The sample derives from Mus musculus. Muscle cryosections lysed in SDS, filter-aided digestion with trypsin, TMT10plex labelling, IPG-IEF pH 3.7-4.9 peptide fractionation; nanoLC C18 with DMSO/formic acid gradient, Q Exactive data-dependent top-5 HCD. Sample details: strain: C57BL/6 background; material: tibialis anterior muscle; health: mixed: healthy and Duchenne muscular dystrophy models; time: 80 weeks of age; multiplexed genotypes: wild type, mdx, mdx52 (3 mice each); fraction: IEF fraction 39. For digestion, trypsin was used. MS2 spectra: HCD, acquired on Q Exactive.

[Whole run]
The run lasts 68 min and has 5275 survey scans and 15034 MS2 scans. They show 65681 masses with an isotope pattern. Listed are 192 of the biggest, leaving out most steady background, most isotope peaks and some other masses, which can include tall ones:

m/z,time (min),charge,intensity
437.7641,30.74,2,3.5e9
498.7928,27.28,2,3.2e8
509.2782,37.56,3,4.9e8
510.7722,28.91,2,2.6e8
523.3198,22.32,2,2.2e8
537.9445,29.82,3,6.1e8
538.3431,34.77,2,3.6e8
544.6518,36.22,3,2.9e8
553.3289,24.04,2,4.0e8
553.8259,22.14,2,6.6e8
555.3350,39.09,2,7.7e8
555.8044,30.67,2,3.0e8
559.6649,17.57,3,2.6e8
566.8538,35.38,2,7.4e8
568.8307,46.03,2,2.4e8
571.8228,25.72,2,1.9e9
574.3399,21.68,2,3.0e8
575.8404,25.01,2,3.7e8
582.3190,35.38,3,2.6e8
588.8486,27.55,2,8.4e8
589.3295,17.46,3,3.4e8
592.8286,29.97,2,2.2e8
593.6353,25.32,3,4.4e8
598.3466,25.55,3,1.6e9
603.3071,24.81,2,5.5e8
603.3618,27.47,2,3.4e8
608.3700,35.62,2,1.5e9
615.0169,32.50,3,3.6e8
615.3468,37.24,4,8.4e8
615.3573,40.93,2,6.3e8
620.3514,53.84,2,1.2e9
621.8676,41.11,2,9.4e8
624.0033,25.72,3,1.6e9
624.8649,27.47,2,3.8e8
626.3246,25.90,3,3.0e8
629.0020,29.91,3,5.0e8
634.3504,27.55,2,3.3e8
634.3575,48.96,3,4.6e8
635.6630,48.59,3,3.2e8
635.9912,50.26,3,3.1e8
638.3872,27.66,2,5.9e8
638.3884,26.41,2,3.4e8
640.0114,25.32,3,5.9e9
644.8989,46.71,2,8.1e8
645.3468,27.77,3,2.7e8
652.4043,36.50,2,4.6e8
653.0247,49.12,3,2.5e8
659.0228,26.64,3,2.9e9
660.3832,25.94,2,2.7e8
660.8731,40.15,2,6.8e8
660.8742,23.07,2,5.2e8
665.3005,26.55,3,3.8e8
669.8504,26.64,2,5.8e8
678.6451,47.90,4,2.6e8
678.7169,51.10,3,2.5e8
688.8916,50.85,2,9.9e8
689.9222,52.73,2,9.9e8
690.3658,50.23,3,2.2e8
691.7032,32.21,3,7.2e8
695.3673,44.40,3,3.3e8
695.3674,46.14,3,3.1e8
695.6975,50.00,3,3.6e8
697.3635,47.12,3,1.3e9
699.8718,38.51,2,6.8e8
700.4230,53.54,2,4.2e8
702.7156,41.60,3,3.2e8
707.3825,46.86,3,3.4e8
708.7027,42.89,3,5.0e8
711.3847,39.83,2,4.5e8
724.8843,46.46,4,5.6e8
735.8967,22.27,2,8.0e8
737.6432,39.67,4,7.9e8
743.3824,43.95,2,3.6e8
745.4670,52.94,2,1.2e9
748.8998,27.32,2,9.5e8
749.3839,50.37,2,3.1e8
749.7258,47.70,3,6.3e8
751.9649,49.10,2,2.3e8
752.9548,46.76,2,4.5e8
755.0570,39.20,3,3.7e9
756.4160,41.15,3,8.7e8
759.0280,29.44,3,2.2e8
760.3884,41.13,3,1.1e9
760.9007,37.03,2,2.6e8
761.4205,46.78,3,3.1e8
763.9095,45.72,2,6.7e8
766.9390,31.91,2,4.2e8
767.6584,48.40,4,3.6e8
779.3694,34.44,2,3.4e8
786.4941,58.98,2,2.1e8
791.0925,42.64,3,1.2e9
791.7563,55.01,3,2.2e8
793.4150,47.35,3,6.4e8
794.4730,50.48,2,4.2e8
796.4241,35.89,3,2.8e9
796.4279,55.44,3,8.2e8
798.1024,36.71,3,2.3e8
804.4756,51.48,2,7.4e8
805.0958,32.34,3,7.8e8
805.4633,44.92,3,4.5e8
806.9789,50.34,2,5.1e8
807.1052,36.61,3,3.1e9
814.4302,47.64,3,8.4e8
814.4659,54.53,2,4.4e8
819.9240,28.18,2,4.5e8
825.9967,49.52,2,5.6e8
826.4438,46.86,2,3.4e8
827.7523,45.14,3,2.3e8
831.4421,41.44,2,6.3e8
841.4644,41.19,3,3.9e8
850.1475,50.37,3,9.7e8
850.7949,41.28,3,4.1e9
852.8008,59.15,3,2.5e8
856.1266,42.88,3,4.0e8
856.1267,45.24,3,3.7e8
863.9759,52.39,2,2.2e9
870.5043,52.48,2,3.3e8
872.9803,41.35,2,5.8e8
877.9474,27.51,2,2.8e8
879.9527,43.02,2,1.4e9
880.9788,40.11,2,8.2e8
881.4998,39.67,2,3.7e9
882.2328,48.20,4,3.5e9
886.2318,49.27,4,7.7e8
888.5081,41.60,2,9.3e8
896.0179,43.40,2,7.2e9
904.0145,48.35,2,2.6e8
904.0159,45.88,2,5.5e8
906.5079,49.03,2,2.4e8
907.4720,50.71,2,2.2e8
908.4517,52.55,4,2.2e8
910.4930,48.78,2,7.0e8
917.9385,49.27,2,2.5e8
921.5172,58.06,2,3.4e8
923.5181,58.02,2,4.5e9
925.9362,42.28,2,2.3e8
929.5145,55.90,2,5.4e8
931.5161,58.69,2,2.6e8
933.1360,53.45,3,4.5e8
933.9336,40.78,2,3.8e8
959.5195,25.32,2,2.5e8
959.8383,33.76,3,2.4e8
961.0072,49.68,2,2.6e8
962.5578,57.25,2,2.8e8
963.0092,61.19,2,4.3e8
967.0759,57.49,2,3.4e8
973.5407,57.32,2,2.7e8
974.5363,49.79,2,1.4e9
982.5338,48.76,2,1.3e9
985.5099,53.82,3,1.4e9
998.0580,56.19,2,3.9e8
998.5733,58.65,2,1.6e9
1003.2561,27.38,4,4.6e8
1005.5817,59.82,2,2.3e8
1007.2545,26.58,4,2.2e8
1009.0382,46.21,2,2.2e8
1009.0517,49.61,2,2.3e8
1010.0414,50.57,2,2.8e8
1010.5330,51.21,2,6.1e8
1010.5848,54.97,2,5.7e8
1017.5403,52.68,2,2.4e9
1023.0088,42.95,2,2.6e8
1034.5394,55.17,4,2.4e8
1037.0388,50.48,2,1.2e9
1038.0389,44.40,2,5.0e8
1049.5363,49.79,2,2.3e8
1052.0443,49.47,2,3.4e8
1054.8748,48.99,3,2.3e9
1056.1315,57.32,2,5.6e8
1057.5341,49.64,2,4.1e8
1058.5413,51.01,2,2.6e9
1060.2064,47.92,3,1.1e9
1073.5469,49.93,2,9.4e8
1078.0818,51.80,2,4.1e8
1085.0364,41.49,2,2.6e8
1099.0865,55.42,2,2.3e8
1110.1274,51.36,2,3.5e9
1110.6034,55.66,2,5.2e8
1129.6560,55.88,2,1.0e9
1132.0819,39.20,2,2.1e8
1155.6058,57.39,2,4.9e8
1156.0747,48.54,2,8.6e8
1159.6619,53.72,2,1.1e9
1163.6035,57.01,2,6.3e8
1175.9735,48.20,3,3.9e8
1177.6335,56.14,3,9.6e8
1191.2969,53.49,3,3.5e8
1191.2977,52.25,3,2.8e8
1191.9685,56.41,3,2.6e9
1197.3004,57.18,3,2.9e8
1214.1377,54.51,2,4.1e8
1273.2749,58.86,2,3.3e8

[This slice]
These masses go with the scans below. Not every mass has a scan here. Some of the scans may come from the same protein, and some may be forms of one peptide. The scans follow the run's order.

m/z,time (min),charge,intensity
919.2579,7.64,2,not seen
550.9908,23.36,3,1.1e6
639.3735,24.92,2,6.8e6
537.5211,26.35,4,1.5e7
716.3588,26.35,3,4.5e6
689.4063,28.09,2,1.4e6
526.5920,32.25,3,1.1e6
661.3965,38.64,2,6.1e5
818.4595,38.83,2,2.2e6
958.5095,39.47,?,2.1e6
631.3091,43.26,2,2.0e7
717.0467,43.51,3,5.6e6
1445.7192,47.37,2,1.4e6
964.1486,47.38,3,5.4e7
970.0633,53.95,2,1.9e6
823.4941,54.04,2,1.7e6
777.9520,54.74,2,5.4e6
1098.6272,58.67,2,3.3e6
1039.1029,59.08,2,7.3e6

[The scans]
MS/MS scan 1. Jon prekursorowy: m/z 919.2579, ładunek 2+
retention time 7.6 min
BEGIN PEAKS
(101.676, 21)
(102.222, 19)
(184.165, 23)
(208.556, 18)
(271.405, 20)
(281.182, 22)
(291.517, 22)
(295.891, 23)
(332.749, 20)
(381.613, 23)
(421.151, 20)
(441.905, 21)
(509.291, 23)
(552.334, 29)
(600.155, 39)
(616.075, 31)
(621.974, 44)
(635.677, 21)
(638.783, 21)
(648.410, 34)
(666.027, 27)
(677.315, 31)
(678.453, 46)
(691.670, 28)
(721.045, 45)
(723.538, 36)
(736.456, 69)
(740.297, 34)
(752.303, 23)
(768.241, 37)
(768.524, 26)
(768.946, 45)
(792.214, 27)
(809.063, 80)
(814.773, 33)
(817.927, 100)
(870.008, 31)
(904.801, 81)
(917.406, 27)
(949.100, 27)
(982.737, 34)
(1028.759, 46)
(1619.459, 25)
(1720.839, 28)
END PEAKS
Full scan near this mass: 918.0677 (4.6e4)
Best candidate: no peptide assigned

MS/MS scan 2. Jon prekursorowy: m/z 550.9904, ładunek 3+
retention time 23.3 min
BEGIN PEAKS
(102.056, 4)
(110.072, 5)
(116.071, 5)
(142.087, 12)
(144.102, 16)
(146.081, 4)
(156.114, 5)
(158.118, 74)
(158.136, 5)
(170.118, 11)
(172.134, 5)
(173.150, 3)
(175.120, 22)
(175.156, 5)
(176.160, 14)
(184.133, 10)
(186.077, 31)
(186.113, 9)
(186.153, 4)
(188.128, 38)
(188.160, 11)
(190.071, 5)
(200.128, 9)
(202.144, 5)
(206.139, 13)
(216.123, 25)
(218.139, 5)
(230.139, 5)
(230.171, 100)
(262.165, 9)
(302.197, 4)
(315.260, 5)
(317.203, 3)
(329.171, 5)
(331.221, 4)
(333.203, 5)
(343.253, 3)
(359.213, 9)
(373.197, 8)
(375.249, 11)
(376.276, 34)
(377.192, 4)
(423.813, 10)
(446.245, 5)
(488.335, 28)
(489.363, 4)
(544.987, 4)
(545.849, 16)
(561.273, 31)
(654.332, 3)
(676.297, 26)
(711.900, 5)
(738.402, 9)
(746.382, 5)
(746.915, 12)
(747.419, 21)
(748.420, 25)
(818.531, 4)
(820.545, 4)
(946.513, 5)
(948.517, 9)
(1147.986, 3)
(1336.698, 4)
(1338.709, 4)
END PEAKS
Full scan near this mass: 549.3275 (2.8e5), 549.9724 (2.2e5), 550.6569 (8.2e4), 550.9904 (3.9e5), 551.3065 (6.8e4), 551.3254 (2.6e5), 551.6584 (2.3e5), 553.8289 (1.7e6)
Best candidate: [TMT6plex]-SEDDEK[TMT6plex]LK[TMT6plex], high, 99%
From: SAP domain-containing ribonucleoprotein (Sarnp, Q9D1J3)
Peak assignments:
| m/z | ion |
|---|---|
| 102.056 | Imm-E |
| 230.171 | tag ion |
| 317.203 | b1 |
| 376.276 | y1 |
| 423.813 | y3(2+) |
| 446.245 | b2 |
| 488.335 | y4(2+) |
| 489.363 | y2 |
| 544.987 | p-18(3+) |
| 545.849 | y5(2+) |
| 561.273 | b3 |
| 676.297 | b4 |

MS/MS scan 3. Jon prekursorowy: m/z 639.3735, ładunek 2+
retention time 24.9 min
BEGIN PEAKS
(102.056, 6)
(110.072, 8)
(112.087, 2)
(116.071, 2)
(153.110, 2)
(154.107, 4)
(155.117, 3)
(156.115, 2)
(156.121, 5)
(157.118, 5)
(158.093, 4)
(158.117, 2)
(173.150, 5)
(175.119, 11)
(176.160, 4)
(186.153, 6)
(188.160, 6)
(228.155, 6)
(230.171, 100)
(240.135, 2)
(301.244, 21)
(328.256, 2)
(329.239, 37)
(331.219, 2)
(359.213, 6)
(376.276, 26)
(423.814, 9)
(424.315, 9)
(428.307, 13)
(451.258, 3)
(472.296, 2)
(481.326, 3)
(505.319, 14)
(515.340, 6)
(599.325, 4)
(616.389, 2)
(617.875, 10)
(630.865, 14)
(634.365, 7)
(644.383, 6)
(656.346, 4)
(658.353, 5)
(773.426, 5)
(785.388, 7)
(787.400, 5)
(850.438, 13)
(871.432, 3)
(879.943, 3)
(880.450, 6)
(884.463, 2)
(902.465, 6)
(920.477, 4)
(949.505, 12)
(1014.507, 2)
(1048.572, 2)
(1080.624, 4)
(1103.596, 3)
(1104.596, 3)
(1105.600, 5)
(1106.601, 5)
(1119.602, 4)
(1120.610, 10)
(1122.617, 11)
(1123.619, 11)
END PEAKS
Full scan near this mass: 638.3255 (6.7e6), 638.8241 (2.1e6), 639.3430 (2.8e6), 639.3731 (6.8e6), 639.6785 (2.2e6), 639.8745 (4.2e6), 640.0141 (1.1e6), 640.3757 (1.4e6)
Best candidate: [TMT6plex]-VVSEEEK[TMT6plex], high, 99%
From: Coiled-coil domain-containing protein 43 (Ccdc43, Q9CR29) (or a close relative)
Peak assignments:
| m/z | ion |
|---|---|
| 102.056 | Imm-E |
| 230.171 | tag ion |
| 301.244 | a1 |
| 329.239 | b1 |
| 376.276 | y1 |
| 428.307 | b2 |
| 505.319 | y2 |
| 515.340 | b3 |
| 616.389 | a4 |
| 630.865 | p-17(2+) |
| 634.365 | y3 |
| 644.383 | b4 |
| 773.426 | b5 |
| 850.438 | y5 |
| 884.463 | b6-18 |
| 902.465 | b6 |
| 949.505 | y6 |

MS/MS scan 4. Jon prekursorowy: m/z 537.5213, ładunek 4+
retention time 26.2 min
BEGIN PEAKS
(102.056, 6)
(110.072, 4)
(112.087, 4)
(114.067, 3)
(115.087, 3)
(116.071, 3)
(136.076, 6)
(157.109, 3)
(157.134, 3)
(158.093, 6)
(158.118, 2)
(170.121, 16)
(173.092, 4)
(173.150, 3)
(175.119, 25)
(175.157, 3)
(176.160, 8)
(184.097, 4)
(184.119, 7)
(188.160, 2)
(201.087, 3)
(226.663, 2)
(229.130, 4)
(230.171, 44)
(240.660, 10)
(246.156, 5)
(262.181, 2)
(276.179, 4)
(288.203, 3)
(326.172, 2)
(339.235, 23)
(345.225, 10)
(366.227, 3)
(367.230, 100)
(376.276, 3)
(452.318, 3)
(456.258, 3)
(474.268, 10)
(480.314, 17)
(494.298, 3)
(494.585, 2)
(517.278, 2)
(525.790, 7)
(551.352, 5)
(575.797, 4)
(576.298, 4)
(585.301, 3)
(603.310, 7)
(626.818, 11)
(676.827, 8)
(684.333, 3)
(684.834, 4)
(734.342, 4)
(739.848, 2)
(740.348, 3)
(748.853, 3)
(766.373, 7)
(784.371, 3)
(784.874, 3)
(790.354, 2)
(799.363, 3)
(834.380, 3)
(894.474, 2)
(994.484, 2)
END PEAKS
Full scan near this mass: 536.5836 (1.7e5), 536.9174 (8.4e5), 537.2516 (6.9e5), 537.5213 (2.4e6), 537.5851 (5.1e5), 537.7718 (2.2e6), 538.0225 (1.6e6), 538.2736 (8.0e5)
Best candidate: [TMT6plex]-HIAEDSDRK[Succinyl]YEEVAR, medium, 80%
From: Tropomyosin beta chain (Tpm2, P58774), if the peptide is right
Peak assignments:
| m/z | ion |
|---|---|
| 102.056 | Imm-E |
| 110.072 | Imm-H |
| 112.087 | Imm-R-17 |
| 136.076 | Imm-Y |
| 157.109 | y1-18 |
| 158.093 | y1-17 |
| 173.092 | internal AE-28 |
| 175.119 | y1 |
| 184.119 | b1(2+) |
| 201.087 | internal AE |
| 229.130 | y2-17 |
| 230.171 | tag ion |
| 240.660 | b2(2+) |
| 246.156 | y2 |
| 276.179 | b3(2+) |
| 339.235 | a1 |
| 345.225 | y3 |
| 367.230 | b1 |
| 452.318 | a2 |
| 456.258 | y4-18 |
| 474.268 | y4 |
| 480.314 | b2 |
| 551.352 | b3 |
| 575.797 | y8(2+) |
| 576.298 | y8(2+) 13C |
| 585.301 | y5-18 |
| 603.310 | y5 |
| 676.827 | y10(2+) |
| 734.342 | y11(2+) |
| 766.373 | y6 |
| 790.354 | y12-17(2+) |
| 834.380 | y13(2+) |
| 994.484 | y7 |

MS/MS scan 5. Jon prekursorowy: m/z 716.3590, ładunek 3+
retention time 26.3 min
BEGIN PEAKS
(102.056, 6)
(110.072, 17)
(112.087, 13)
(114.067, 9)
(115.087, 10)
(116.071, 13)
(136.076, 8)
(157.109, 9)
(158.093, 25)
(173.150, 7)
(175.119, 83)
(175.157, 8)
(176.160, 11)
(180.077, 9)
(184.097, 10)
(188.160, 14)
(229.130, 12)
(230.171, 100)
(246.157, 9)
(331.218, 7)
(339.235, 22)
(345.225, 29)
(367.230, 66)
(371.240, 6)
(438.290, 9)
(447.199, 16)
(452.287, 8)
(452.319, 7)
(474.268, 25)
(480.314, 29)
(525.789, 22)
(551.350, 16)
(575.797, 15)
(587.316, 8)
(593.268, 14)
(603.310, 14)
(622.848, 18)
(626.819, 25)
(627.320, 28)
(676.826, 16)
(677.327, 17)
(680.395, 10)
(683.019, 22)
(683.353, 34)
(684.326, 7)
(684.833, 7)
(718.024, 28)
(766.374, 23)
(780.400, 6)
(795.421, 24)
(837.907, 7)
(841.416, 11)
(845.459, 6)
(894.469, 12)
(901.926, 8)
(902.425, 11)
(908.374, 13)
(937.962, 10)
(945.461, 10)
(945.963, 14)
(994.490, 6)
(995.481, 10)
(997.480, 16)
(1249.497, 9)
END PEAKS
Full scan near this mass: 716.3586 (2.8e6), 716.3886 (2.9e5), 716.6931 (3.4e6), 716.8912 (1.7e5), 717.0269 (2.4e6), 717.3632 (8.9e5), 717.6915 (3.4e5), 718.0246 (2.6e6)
Best candidate: [TMT6plex]-HIAEDSDRK[Succinyl]YEEVAR, fairly high, 90%
From: Tropomyosin beta chain (Tpm2, P58774)
Peak assignments:
| m/z | ion |
|---|---|
| 102.056 | Imm-E |
| 110.072 | Imm-H |
| 112.087 | Imm-R-17 |
| 136.076 | Imm-Y |
| 157.109 | y1-18 |
| 158.093 | y1-17 |
| 175.119 | y1 |
| 229.130 | y2-17 |
| 230.171 | tag ion |
| 246.157 | y2 |
| 339.235 | a1 |
| 345.225 | y3 |
| 367.230 | b1 |
| 452.319 | a2 |
| 474.268 | y4 |
| 480.314 | b2 |
| 551.350 | b3 |
| 575.797 | y8(2+) |
| 603.310 | y5 |
| 676.826 | y10(2+) |
| 677.327 | internal RK[Succinyl]YE |
| 680.395 | b4 |
| 766.374 | y6 |
| 795.421 | b5 |
| 901.926 | b12(2+) |
| 902.425 | b12(2+) 13C |
| 994.490 | y7 |
| 997.480 | b7 |

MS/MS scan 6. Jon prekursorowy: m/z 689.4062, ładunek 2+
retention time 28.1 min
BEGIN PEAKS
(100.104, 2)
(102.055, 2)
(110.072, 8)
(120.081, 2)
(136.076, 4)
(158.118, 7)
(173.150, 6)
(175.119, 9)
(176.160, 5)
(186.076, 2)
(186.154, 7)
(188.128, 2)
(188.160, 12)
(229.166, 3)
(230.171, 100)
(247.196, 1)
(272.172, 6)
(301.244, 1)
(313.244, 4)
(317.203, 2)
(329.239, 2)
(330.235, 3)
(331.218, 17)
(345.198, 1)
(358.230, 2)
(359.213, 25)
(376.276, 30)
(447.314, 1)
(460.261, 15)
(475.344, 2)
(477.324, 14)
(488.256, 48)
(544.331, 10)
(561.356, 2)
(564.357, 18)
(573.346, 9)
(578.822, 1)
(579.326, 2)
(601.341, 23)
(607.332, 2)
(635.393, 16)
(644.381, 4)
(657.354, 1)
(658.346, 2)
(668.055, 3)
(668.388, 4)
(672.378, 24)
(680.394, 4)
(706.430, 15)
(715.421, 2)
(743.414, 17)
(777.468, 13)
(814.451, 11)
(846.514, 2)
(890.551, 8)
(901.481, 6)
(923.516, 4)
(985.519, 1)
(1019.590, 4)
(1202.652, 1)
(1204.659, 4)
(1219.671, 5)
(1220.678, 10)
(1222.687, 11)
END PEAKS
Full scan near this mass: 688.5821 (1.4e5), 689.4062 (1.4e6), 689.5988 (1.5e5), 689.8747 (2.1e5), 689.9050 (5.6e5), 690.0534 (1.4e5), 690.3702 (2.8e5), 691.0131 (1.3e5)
Best candidate: [TMT6plex]-EEIAAASTK[TMT6plex], high, 99%
From: Triadin (Trdn, E9Q9K5)
Peak assignments:
| m/z | ion |
|---|---|
| 102.055 | Imm-E |
| 230.171 | tag ion |
| 331.218 | a1 |
| 359.213 | b1 |
| 376.276 | y1 |
| 460.261 | a2 |
| 477.324 | y2 |
| 488.256 | b2 |
| 564.357 | y3 |
| 573.346 | a3 |
| 601.341 | b3 |
| 635.393 | y4 |
| 644.381 | a4 |
| 672.378 | b4 |
| 680.394 | p-18(2+) |
| 706.430 | y5 |
| 715.421 | a5 |
| 743.414 | b5 |
| 777.468 | y6 |
| 814.451 | b6 |
| 890.551 | y7 |
| 901.481 | b7 |
| 1019.590 | y8 |

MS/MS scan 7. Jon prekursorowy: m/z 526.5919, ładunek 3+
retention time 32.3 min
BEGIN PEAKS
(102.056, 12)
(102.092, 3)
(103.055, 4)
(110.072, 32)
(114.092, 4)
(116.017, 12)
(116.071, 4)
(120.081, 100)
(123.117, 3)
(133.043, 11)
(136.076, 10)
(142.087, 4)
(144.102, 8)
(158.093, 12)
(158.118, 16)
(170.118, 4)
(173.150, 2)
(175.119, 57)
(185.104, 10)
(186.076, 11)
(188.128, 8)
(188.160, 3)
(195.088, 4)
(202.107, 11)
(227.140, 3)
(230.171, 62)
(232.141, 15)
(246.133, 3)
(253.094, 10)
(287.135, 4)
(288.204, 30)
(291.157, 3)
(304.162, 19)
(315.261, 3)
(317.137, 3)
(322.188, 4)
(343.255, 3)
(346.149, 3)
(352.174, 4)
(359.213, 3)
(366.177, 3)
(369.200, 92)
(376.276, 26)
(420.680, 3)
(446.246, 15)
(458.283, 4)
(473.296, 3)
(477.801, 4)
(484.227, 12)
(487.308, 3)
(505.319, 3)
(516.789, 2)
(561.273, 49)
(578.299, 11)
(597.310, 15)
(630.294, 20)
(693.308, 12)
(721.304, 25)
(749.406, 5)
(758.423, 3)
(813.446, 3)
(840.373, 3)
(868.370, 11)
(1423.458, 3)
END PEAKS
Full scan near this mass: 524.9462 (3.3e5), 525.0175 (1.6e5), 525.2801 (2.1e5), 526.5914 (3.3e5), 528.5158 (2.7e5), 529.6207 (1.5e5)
Best candidate: [TMT6plex]-SEDC[Carbamidomethyl]FILDHGR, high, 99%
From: Gelsolin (Gsn, P13020)
Peak assignments:
| m/z | ion |
|---|---|
| 102.056 | Imm-E |
| 110.072 | Imm-H |
| 120.081 | Imm-F |
| 133.043 | Imm-C(cam) |
| 158.093 | y1-17 |
| 175.119 | y1 |
| 185.104 | y3(2+) |
| 195.088 | internal HG |
| 230.171 | tag ion |
| 232.141 | y2 |
| 253.094 | internal DH |
| 352.174 | y3-17 |
| 366.177 | internal LDH |
| 369.200 | y3 |
| 446.246 | b2 |
| 484.227 | y4 |
| 561.273 | b3 |
| 597.310 | y5 |
| 693.308 | a4 |
| 721.304 | b4 |
| 840.373 | a5 |
| 868.370 | b5 |

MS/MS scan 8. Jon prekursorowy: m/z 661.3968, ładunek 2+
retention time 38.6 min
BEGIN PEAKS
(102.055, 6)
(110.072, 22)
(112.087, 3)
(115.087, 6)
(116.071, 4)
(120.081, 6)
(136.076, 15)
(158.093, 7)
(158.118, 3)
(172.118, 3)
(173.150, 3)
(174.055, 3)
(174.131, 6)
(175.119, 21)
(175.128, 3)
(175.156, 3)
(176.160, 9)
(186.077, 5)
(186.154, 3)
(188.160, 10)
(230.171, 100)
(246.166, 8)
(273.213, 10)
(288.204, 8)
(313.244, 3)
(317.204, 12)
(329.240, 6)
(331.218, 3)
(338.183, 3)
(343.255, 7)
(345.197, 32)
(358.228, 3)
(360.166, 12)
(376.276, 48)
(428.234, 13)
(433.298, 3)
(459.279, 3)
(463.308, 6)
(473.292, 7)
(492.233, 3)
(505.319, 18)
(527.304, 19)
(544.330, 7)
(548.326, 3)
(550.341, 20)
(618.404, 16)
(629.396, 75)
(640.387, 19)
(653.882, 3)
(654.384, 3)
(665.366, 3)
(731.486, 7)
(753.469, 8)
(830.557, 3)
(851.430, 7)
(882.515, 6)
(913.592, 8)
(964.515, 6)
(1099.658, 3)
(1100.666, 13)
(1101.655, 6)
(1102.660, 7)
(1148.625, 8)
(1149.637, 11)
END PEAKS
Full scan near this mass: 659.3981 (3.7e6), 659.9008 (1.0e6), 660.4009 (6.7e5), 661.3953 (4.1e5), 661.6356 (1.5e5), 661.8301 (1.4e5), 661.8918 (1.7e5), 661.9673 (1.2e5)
Best candidate: [TMT6plex]-DM[Oxidation]VILEK[TMT6plex], high, 99%
From: Mitochondrial calcium uniporter regulator 1 (Mcur1, Q9CXD6) (or a close relative)
Peak assignments:
| m/z | ion |
|---|---|
| 102.055 | Imm-E |
| 230.171 | tag ion |
| 317.204 | a1 |
| 345.197 | b1 |
| 376.276 | y1 |
| 428.234 | b2-64 |
| 492.233 | b2 |
| 505.319 | y2 |
| 527.304 | b3-64 |
| 618.404 | y3 |
| 629.396 | p-64(2+) |
| 640.387 | b4-64 |
| 731.486 | y4 |
| 753.469 | b5-64 |
| 830.557 | y5 |
| 882.515 | b6-64 |
| 913.592 | y6-64 |

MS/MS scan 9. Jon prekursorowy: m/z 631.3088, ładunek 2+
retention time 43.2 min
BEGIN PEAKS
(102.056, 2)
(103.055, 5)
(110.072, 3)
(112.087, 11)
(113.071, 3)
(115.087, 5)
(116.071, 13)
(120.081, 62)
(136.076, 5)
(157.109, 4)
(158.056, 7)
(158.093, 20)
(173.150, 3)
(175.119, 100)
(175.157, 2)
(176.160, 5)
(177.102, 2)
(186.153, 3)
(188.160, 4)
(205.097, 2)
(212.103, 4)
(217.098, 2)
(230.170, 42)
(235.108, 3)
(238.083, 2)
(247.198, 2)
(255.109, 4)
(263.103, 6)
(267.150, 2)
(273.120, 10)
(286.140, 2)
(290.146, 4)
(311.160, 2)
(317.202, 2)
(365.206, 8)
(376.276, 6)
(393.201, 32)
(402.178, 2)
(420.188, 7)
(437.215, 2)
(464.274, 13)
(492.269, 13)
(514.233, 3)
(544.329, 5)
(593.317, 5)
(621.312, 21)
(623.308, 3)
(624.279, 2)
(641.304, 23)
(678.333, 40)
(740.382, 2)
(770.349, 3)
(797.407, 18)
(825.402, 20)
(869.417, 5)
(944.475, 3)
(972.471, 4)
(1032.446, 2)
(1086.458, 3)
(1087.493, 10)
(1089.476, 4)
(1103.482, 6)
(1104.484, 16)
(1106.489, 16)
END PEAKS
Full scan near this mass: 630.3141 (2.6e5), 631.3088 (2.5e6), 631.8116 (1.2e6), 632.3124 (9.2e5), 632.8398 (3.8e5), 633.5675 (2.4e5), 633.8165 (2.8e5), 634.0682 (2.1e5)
Best candidate: [TMT6plex]-M[Dioxidation]VEGFFDR, fairly high, 90%
From: Glutamate dehydrogenase 1, mitochondrial (Glud1, P26443)
Peak assignments:
| m/z | ion |
|---|---|
| 102.056 | Imm-E |
| 112.087 | Imm-R-17 |
| 120.081 | Imm-F |
| 157.109 | y1-18 |
| 158.093 | y1-17 |
| 175.119 | y1 |
| 177.102 | internal GF-28 |
| 205.097 | internal GF |
| 230.170 | tag ion |
| 235.108 | internal FD-28 |
| 263.103 | internal FD |
| 273.120 | y2-17 |
| 286.140 | internal VEG |
| 290.146 | y2 |
| 365.206 | a1 |
| 393.201 | b1 |
| 420.188 | y3-17 |
| 437.215 | y3 |
| 464.274 | a2 |
| 492.269 | b2 |
| 593.317 | a3 |
| 621.312 | b3 |
| 624.279 | y5-17 |
| 641.304 | y5 |
| 678.333 | b4 |
| 770.349 | y6 |
| 797.407 | a5 |
| 825.402 | b5 |
| 869.417 | y7 |
| 944.475 | a6 |
| 972.471 | b6 |
| 1087.493 | b7 |

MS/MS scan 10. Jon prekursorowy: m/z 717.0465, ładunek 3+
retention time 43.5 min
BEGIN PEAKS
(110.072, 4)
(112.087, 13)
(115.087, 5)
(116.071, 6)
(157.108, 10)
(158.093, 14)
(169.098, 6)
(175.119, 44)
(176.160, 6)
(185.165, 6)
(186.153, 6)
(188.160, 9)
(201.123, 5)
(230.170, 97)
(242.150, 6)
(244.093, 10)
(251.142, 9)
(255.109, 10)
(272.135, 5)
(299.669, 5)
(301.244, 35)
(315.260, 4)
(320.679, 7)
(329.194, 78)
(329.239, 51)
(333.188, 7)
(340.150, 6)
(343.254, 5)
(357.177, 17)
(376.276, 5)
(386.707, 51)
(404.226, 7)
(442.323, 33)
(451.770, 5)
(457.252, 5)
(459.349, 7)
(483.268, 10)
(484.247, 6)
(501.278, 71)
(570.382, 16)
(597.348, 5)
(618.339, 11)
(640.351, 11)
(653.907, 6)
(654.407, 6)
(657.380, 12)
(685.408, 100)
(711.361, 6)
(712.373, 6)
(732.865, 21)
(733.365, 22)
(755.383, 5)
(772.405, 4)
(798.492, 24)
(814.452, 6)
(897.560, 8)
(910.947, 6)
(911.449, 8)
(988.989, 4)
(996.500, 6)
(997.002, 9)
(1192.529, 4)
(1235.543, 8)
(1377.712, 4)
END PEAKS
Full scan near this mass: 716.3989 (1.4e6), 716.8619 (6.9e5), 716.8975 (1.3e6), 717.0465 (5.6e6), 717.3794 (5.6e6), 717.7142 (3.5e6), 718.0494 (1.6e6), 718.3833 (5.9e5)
Best candidate: [TMT6plex]-VLQDLVND[Dehydrated]GPDDRPAGTR, low, 45%; or [TMT6plex]-VLQDLVNDGPD[Dehydrated]DRPAGTR, low, 45%
From: PDZ and LIM domain protein 3 (Pdlim3, A0A1B0GSX6)
Peak assignments under the best match:
| m/z | ion |
|---|---|
| 112.087 | Imm-R-17 |
| 157.108 | y1-18 |
| 158.093 | y1-17 |
| 169.098 | internal PA |
| 175.119 | y1 |
| 230.170 | tag ion |
| 242.150 | internal LQ |
| 244.093 | internal QD |
| 251.142 | y5(2+) |
| 272.135 | internal DR |
| 301.244 | a1 |
| 320.679 | y6-17(2+) |
| 329.194 | y6(2+) |
| 329.239 | b1 |
| 333.188 | y3 |
| 357.177 | internal LQD |
| 386.707 | y7(2+) |
| 404.226 | y4 |
| 442.323 | b2 |
| 483.268 | y5-18 |
| 484.247 | y5-17 |
| 501.278 | y5 |
| 570.382 | b3 |
| 640.351 | y6-17 |
| 657.380 | y6 |
| 685.408 | b4 |
| 732.865 | y14(2+) |
| 733.365 | y14(2+) 13C |
| 755.383 | y7-17 |
| 772.405 | y7 |
| 798.492 | b5 |
| 897.560 | b6 |
| 910.947 | y17(2+) |
| 911.449 | y17(2+) 13C |
| 1235.543 | y12-17 |
| 1377.712 | b11 |

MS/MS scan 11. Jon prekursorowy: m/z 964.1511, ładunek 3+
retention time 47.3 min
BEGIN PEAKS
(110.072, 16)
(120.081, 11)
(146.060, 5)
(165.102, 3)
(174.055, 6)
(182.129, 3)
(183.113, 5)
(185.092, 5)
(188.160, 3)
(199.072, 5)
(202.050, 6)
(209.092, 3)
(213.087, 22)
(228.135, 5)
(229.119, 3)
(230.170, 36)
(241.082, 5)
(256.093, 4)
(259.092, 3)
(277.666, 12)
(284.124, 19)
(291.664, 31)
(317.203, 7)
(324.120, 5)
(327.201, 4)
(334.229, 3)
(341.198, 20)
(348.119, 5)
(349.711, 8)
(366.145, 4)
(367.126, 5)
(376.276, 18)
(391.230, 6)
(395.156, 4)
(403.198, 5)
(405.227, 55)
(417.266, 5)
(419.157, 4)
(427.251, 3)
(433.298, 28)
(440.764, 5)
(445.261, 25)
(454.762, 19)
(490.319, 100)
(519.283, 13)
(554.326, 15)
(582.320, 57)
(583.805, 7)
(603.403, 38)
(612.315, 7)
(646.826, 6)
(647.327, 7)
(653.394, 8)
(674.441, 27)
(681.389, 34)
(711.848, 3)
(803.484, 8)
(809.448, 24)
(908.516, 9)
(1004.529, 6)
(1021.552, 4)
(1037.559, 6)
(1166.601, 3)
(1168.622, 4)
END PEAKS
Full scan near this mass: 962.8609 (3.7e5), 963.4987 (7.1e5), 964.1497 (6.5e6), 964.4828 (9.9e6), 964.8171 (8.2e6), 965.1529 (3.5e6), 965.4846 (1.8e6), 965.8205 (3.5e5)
Best candidate: [TMT6plex]-SQHVQVEEGSEPDAFW[Dioxidation]EALGGK[TMT6plex], fairly high, 90%
From: Gelsolin (Gsn, P13020)
Peak assignments:
| m/z | ion |
|---|---|
| 110.072 | Imm-H |
| 120.081 | Imm-F |
| 185.092 | internal PD-28 |
| 213.087 | internal PD |
| 228.135 | internal VQ |
| 229.119 | internal VE |
| 230.170 | tag ion |
| 241.082 | internal EE-18 |
| 259.092 | internal EE |
| 284.124 | internal PDA |
| 291.664 | b3(2+) |
| 317.203 | b1 |
| 327.201 | internal VQV |
| 341.198 | b4(2+) |
| 348.119 | internal W[Dioxidation]E |
| 366.145 | internal FW[Dioxidation] |
| 376.276 | y1 |
| 405.227 | b5(2+) |
| 417.266 | a2 |
| 419.157 | internal W[Dioxidation]EA |
| 427.251 | b2-18 |
| 433.298 | y2 |
| 445.261 | b2 |
| 454.762 | b6(2+) |
| 490.319 | y3 |
| 519.283 | b7(2+) |
| 554.326 | a3 |
| 582.320 | b3 |
| 583.805 | b8(2+) |
| 603.403 | y4 |
| 612.315 | b9(2+) |
| 646.826 | b10-18(2+) |
| 647.327 | b10-18(2+) 13C |
| 653.394 | a4 |
| 674.441 | y5 |
| 681.389 | b4 |
| 803.484 | y6 |
| 809.448 | b5 |
| 908.516 | b6 |
| 1004.529 | y7-17 |
| 1021.552 | y7 |
| 1037.559 | b7 |
| 1166.601 | b8 |
| 1168.622 | y8 |

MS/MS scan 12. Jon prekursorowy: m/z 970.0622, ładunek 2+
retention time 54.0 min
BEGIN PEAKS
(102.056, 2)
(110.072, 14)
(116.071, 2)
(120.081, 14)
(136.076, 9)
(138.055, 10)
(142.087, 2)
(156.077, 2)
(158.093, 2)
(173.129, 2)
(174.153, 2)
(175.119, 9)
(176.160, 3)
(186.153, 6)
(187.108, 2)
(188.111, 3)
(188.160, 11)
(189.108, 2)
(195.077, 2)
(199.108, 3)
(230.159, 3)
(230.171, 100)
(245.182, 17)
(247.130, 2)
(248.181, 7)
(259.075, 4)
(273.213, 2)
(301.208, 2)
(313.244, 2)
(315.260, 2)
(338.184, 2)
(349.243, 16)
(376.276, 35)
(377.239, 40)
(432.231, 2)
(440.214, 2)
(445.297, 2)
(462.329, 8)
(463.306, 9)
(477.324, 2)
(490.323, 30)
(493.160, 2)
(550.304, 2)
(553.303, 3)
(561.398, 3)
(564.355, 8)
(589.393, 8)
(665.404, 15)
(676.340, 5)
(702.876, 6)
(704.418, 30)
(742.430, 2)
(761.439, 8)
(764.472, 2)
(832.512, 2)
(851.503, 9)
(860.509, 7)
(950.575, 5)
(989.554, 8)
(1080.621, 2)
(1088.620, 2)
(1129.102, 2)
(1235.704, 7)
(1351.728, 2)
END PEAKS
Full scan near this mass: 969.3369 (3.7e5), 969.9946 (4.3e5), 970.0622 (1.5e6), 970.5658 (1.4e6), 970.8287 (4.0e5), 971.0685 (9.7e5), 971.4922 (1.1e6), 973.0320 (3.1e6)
Best candidate: [TMT6plex]-FIVDGVEVSVTTSK[TMT6plex], high, 99%
From: STE20-like serine/threonine-protein kinase (Slk, O54988)
Peak assignments:
| m/z | ion |
|---|---|
| 102.056 | Imm-E |
| 120.081 | Imm-F |
| 187.108 | internal VS |
| 230.171 | tag ion |
| 349.243 | a1 |
| 376.276 | y1 |
| 377.239 | b1 |
| 445.297 | y2-18 |
| 462.329 | a2 |
| 463.306 | y2 |
| 490.323 | b2 |
| 561.398 | a3 |
| 564.355 | y3 |
| 589.393 | b3 |
| 665.404 | y4 |
| 704.418 | b4 |
| 761.439 | b5 |
| 764.472 | y5 |
| 832.512 | a6 |
| 851.503 | y6 |
| 860.509 | b6 |
| 950.575 | y7 |
| 989.554 | b7 |
| 1088.620 | b8 |
| 1235.704 | y10 |

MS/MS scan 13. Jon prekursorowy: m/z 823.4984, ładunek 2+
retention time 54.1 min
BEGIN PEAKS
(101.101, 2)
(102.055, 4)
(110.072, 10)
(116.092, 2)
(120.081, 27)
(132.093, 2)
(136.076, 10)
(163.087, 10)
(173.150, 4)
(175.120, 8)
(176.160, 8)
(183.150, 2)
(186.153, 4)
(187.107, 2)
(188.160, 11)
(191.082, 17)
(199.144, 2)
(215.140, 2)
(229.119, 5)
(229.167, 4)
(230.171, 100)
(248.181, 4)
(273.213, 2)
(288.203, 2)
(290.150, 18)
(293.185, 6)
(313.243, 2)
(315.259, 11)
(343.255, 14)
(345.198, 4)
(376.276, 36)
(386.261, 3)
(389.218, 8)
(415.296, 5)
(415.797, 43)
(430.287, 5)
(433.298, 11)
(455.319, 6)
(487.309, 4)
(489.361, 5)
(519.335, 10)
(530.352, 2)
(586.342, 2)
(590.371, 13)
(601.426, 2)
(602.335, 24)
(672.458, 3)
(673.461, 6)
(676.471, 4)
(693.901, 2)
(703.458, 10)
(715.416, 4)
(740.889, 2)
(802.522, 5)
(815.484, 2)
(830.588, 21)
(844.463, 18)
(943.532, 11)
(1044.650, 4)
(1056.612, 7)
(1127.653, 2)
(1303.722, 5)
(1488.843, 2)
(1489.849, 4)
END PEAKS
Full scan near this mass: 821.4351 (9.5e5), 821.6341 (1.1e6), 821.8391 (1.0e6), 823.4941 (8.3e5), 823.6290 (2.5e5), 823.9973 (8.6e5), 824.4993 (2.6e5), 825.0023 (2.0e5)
Best candidate: [TMT6plex]-ISGDLEVLAE[Methyl]K[TMT6plex], fairly high, 90%
From: Acidic leucine-rich nuclear phosphoprotein 32 family member A (Anp32a, O35381) (or a close relative)
Peak assignments:
| m/z | ion |
|---|---|
| 102.055 | Imm-E |
| 230.171 | tag ion |
| 315.259 | a1 |
| 343.255 | b1 |
| 376.276 | y1 |
| 430.287 | b2 |
| 487.309 | b3 |
| 519.335 | y2 |
| 590.371 | y3 |
| 602.335 | b4 |
| 703.458 | y4 |
| 715.416 | b5 |
| 802.522 | y5 |
| 844.463 | b6 |
| 943.532 | b7 |
| 1044.650 | y7 |
| 1056.612 | b8 |
| 1127.653 | b9 |
| 1303.722 | y10 |

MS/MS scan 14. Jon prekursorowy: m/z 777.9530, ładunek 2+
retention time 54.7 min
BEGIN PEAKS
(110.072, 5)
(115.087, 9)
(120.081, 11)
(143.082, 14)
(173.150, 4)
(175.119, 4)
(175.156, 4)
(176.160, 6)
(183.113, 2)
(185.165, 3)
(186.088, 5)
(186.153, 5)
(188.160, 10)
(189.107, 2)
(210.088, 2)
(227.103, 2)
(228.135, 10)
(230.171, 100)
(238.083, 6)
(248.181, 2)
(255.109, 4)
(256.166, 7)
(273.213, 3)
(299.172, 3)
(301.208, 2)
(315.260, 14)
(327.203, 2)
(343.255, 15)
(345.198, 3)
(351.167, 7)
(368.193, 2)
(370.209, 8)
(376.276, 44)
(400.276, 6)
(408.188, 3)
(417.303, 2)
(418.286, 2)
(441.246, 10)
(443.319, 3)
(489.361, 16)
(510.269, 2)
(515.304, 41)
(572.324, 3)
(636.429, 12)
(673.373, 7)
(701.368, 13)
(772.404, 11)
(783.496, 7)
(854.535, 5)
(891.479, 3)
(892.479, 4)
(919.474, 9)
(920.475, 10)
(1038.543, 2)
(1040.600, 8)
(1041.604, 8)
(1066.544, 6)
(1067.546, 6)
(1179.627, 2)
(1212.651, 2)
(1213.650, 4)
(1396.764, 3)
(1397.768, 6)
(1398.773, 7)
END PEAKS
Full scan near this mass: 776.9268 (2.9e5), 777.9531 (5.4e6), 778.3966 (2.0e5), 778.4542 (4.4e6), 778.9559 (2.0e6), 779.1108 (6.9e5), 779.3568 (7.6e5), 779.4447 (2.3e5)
Best candidate: [TMT6plex]-LGDGEAFFLK[TMT6plex], high, 99%
From: Rho GTPase-activating protein 10 (Arhgap10, Q6Y5D8)
Peak assignments:
| m/z | ion |
|---|---|
| 120.081 | Imm-F |
| 230.171 | tag ion |
| 315.260 | a1 |
| 343.255 | b1 |
| 376.276 | y1 |
| 400.276 | b2 |
| 489.361 | y2 |
| 515.304 | b3 |
| 572.324 | b4 |
| 636.429 | y3 |
| 673.373 | a5 |
| 701.368 | b5 |
| 772.404 | b6 |
| 783.496 | y4 |
| 854.535 | y5 |
| 891.479 | a7 |
| 919.474 | b7 |
| 920.475 | b7 13C |
| 1038.543 | a8 |
| 1040.600 | y7 |
| 1041.604 | y7 13C |
| 1066.544 | b8 |
| 1067.546 | b8 13C |
| 1179.627 | b9 |
| 1212.651 | y9 |

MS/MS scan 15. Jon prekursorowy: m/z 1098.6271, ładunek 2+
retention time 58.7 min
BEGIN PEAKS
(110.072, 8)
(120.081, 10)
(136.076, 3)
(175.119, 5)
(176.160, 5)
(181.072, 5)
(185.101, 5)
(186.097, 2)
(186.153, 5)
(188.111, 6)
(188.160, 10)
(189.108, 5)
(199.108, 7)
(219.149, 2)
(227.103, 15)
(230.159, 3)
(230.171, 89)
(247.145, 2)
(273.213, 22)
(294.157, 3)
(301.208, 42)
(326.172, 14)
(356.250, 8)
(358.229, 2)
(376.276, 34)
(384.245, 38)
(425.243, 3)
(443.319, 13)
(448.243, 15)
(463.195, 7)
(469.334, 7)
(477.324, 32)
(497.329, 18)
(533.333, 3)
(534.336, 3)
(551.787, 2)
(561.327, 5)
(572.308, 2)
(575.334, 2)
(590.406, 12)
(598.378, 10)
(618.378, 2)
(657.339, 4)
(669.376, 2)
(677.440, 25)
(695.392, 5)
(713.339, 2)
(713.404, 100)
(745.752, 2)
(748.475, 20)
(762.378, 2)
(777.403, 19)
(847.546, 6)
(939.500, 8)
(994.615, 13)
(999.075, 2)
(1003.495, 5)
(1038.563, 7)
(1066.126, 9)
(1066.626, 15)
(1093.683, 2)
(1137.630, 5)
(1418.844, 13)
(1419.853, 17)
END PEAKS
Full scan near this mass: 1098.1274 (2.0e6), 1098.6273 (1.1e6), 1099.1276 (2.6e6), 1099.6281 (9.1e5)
Best candidate: [TMT6plex]-AM[Oxidation]ITDPEVVFVASLTK[TMT6plex] selected as M+1, high, 99%
From: Intermembrane lipid transfer protein VPS13C (Vps13c, Q8BX70)
Peak assignments:
| m/z | ion |
|---|---|
| 120.081 | Imm-F |
| 230.171 | tag ion |
| 273.213 | a1 |
| 301.208 | b1 |
| 326.172 | internal PEV |
| 376.276 | y1 |
| 384.245 | b2-64 |
| 425.243 | internal PEVV |
| 448.243 | b2 |
| 477.324 | y2 |
| 497.329 | b3-64 |
| 533.333 | a3 |
| 534.336 | a3 13C |
| 561.327 | b3 |
| 572.308 | internal PEVVF |
| 590.406 | y3 |
| 598.378 | b4-64 |
| 677.440 | y4 |
| 713.404 | b5-64 |
| 748.475 | y5 |
| 777.403 | b5 |
| 847.546 | y6 |
| 939.500 | b7-64 |
| 994.615 | y7 |
| 1003.495 | b7 |
| 1038.563 | b8-64 |
| 1066.126 | p-64(2+) |
| 1066.626 | p-64(2+) 13C |
| 1093.683 | y8 |
| 1137.630 | b9-64 |
| 1418.844 | y11 |
| 1419.853 | y11 13C |

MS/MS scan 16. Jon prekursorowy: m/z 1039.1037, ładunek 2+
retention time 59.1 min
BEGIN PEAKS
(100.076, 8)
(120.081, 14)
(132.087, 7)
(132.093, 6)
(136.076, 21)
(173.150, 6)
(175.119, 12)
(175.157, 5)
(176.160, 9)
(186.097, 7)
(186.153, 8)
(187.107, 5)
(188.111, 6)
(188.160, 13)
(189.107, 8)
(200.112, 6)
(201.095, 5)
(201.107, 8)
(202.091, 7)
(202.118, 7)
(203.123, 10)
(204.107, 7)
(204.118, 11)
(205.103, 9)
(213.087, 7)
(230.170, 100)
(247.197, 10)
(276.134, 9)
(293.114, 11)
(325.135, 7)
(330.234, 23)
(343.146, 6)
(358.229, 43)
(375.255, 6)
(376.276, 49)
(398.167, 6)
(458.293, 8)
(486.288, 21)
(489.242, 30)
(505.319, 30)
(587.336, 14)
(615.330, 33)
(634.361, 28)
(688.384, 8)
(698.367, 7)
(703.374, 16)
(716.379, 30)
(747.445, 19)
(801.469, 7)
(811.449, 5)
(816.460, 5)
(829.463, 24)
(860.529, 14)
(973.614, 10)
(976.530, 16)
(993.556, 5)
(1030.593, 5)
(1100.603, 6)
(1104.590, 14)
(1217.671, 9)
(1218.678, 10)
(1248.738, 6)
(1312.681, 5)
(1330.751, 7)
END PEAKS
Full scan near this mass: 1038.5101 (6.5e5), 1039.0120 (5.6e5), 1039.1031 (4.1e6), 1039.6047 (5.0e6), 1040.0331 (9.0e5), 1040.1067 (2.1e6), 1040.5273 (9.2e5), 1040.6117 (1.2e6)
Best candidate: [TMT6plex]-QQETLFQLLIEEK[TMT6plex], high, 99%
From: Inositol polyphosphate 1-phosphatase (Inpp1, P49442)
Peak assignments:
| m/z | ion |
|---|---|
| 120.081 | Imm-F |
| 230.170 | tag ion |
| 276.134 | internal FQ |
| 330.234 | a1 |
| 358.229 | b1 |
| 376.276 | y1 |
| 458.293 | a2 |
| 486.288 | b2 |
| 505.319 | y2 |
| 587.336 | a3 |
| 615.330 | b3 |
| 634.361 | y3 |
| 688.384 | a4 |
| 698.367 | b4-18 |
| 716.379 | b4 |
| 747.445 | y4 |
| 801.469 | a5 |
| 811.449 | b5-18 |
| 829.463 | b5 |
| 860.529 | y5 |
| 973.614 | y6 |
| 976.530 | b6 |
| 1030.593 | p-17(2+) |
| 1104.590 | b7 |
| 1217.671 | b8 |
| 1218.678 | b8 13C |
| 1248.738 | y8 |
| 1330.751 | b9 |

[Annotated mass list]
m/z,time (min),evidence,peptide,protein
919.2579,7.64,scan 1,no label,-
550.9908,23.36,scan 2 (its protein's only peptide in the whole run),[TMT6plex]-SEDDEK[TMT6plex]LK[TMT6plex],Sarnp (rests on one peptide)
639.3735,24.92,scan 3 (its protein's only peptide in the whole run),[TMT6plex]-VVSEEEK[TMT6plex],Ccdc43 (or a close relative) (rests on one peptide)
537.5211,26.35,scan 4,[TMT6plex]-HIAEDSDRK[Succinyl]YEEVAR (uncertain),"Tpm2, if the peptide is right"
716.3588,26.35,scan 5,[TMT6plex]-HIAEDSDRK[Succinyl]YEEVAR,Tpm2
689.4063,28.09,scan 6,[TMT6plex]-EEIAAASTK[TMT6plex],Trdn
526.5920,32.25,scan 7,[TMT6plex]-SEDC[Carbamidomethyl]FILDHGR,Gsn
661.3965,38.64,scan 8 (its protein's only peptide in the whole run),[TMT6plex]-DM[Oxidation]VILEK[TMT6plex],Mcur1 (or a close relative) (rests on one peptide)
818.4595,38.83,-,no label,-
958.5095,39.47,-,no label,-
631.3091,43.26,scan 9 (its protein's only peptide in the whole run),[TMT6plex]-M[Dioxidation]VEGFFDR,Glud1 (rests on one peptide)
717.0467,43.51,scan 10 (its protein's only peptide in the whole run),[TMT6plex]-VLQDLVND[Dehydrated]GPDDRPAGTR (site uncertain),Pdlim3 (rests on one peptide)
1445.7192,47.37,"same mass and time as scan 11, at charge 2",[TMT6plex]-SQHVQVEEGSEPDAFW[Dioxidation]EALGGK[TMT6plex],Gsn
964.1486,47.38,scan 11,[TMT6plex]-SQHVQVEEGSEPDAFW[Dioxidation]EALGGK[TMT6plex],Gsn
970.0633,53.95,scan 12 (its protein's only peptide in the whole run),[TMT6plex]-FIVDGVEVSVTTSK[TMT6plex],Slk (rests on one peptide)
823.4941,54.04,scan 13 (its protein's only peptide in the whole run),[TMT6plex]-ISGDLEVLAE[Methyl]K[TMT6plex],Anp32a (or a close relative) (rests on one peptide)
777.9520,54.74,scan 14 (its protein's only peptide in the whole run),[TMT6plex]-LGDGEAFFLK[TMT6plex],Arhgap10 (rests on one peptide)
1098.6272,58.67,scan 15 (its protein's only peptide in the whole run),[TMT6plex]-AM[Oxidation]ITDPEVVFVASLTK[TMT6plex] selected as M+1,Vps13c (rests on one peptide)
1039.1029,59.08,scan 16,[TMT6plex]-QQETLFQLLIEEK[TMT6plex],Inpp1

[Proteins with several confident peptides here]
- Scans 7 and 11: 2 peptides of Gelsolin (Gsn, P13020). These scans cover residues 326-336 and 625-646 of its 780 residues.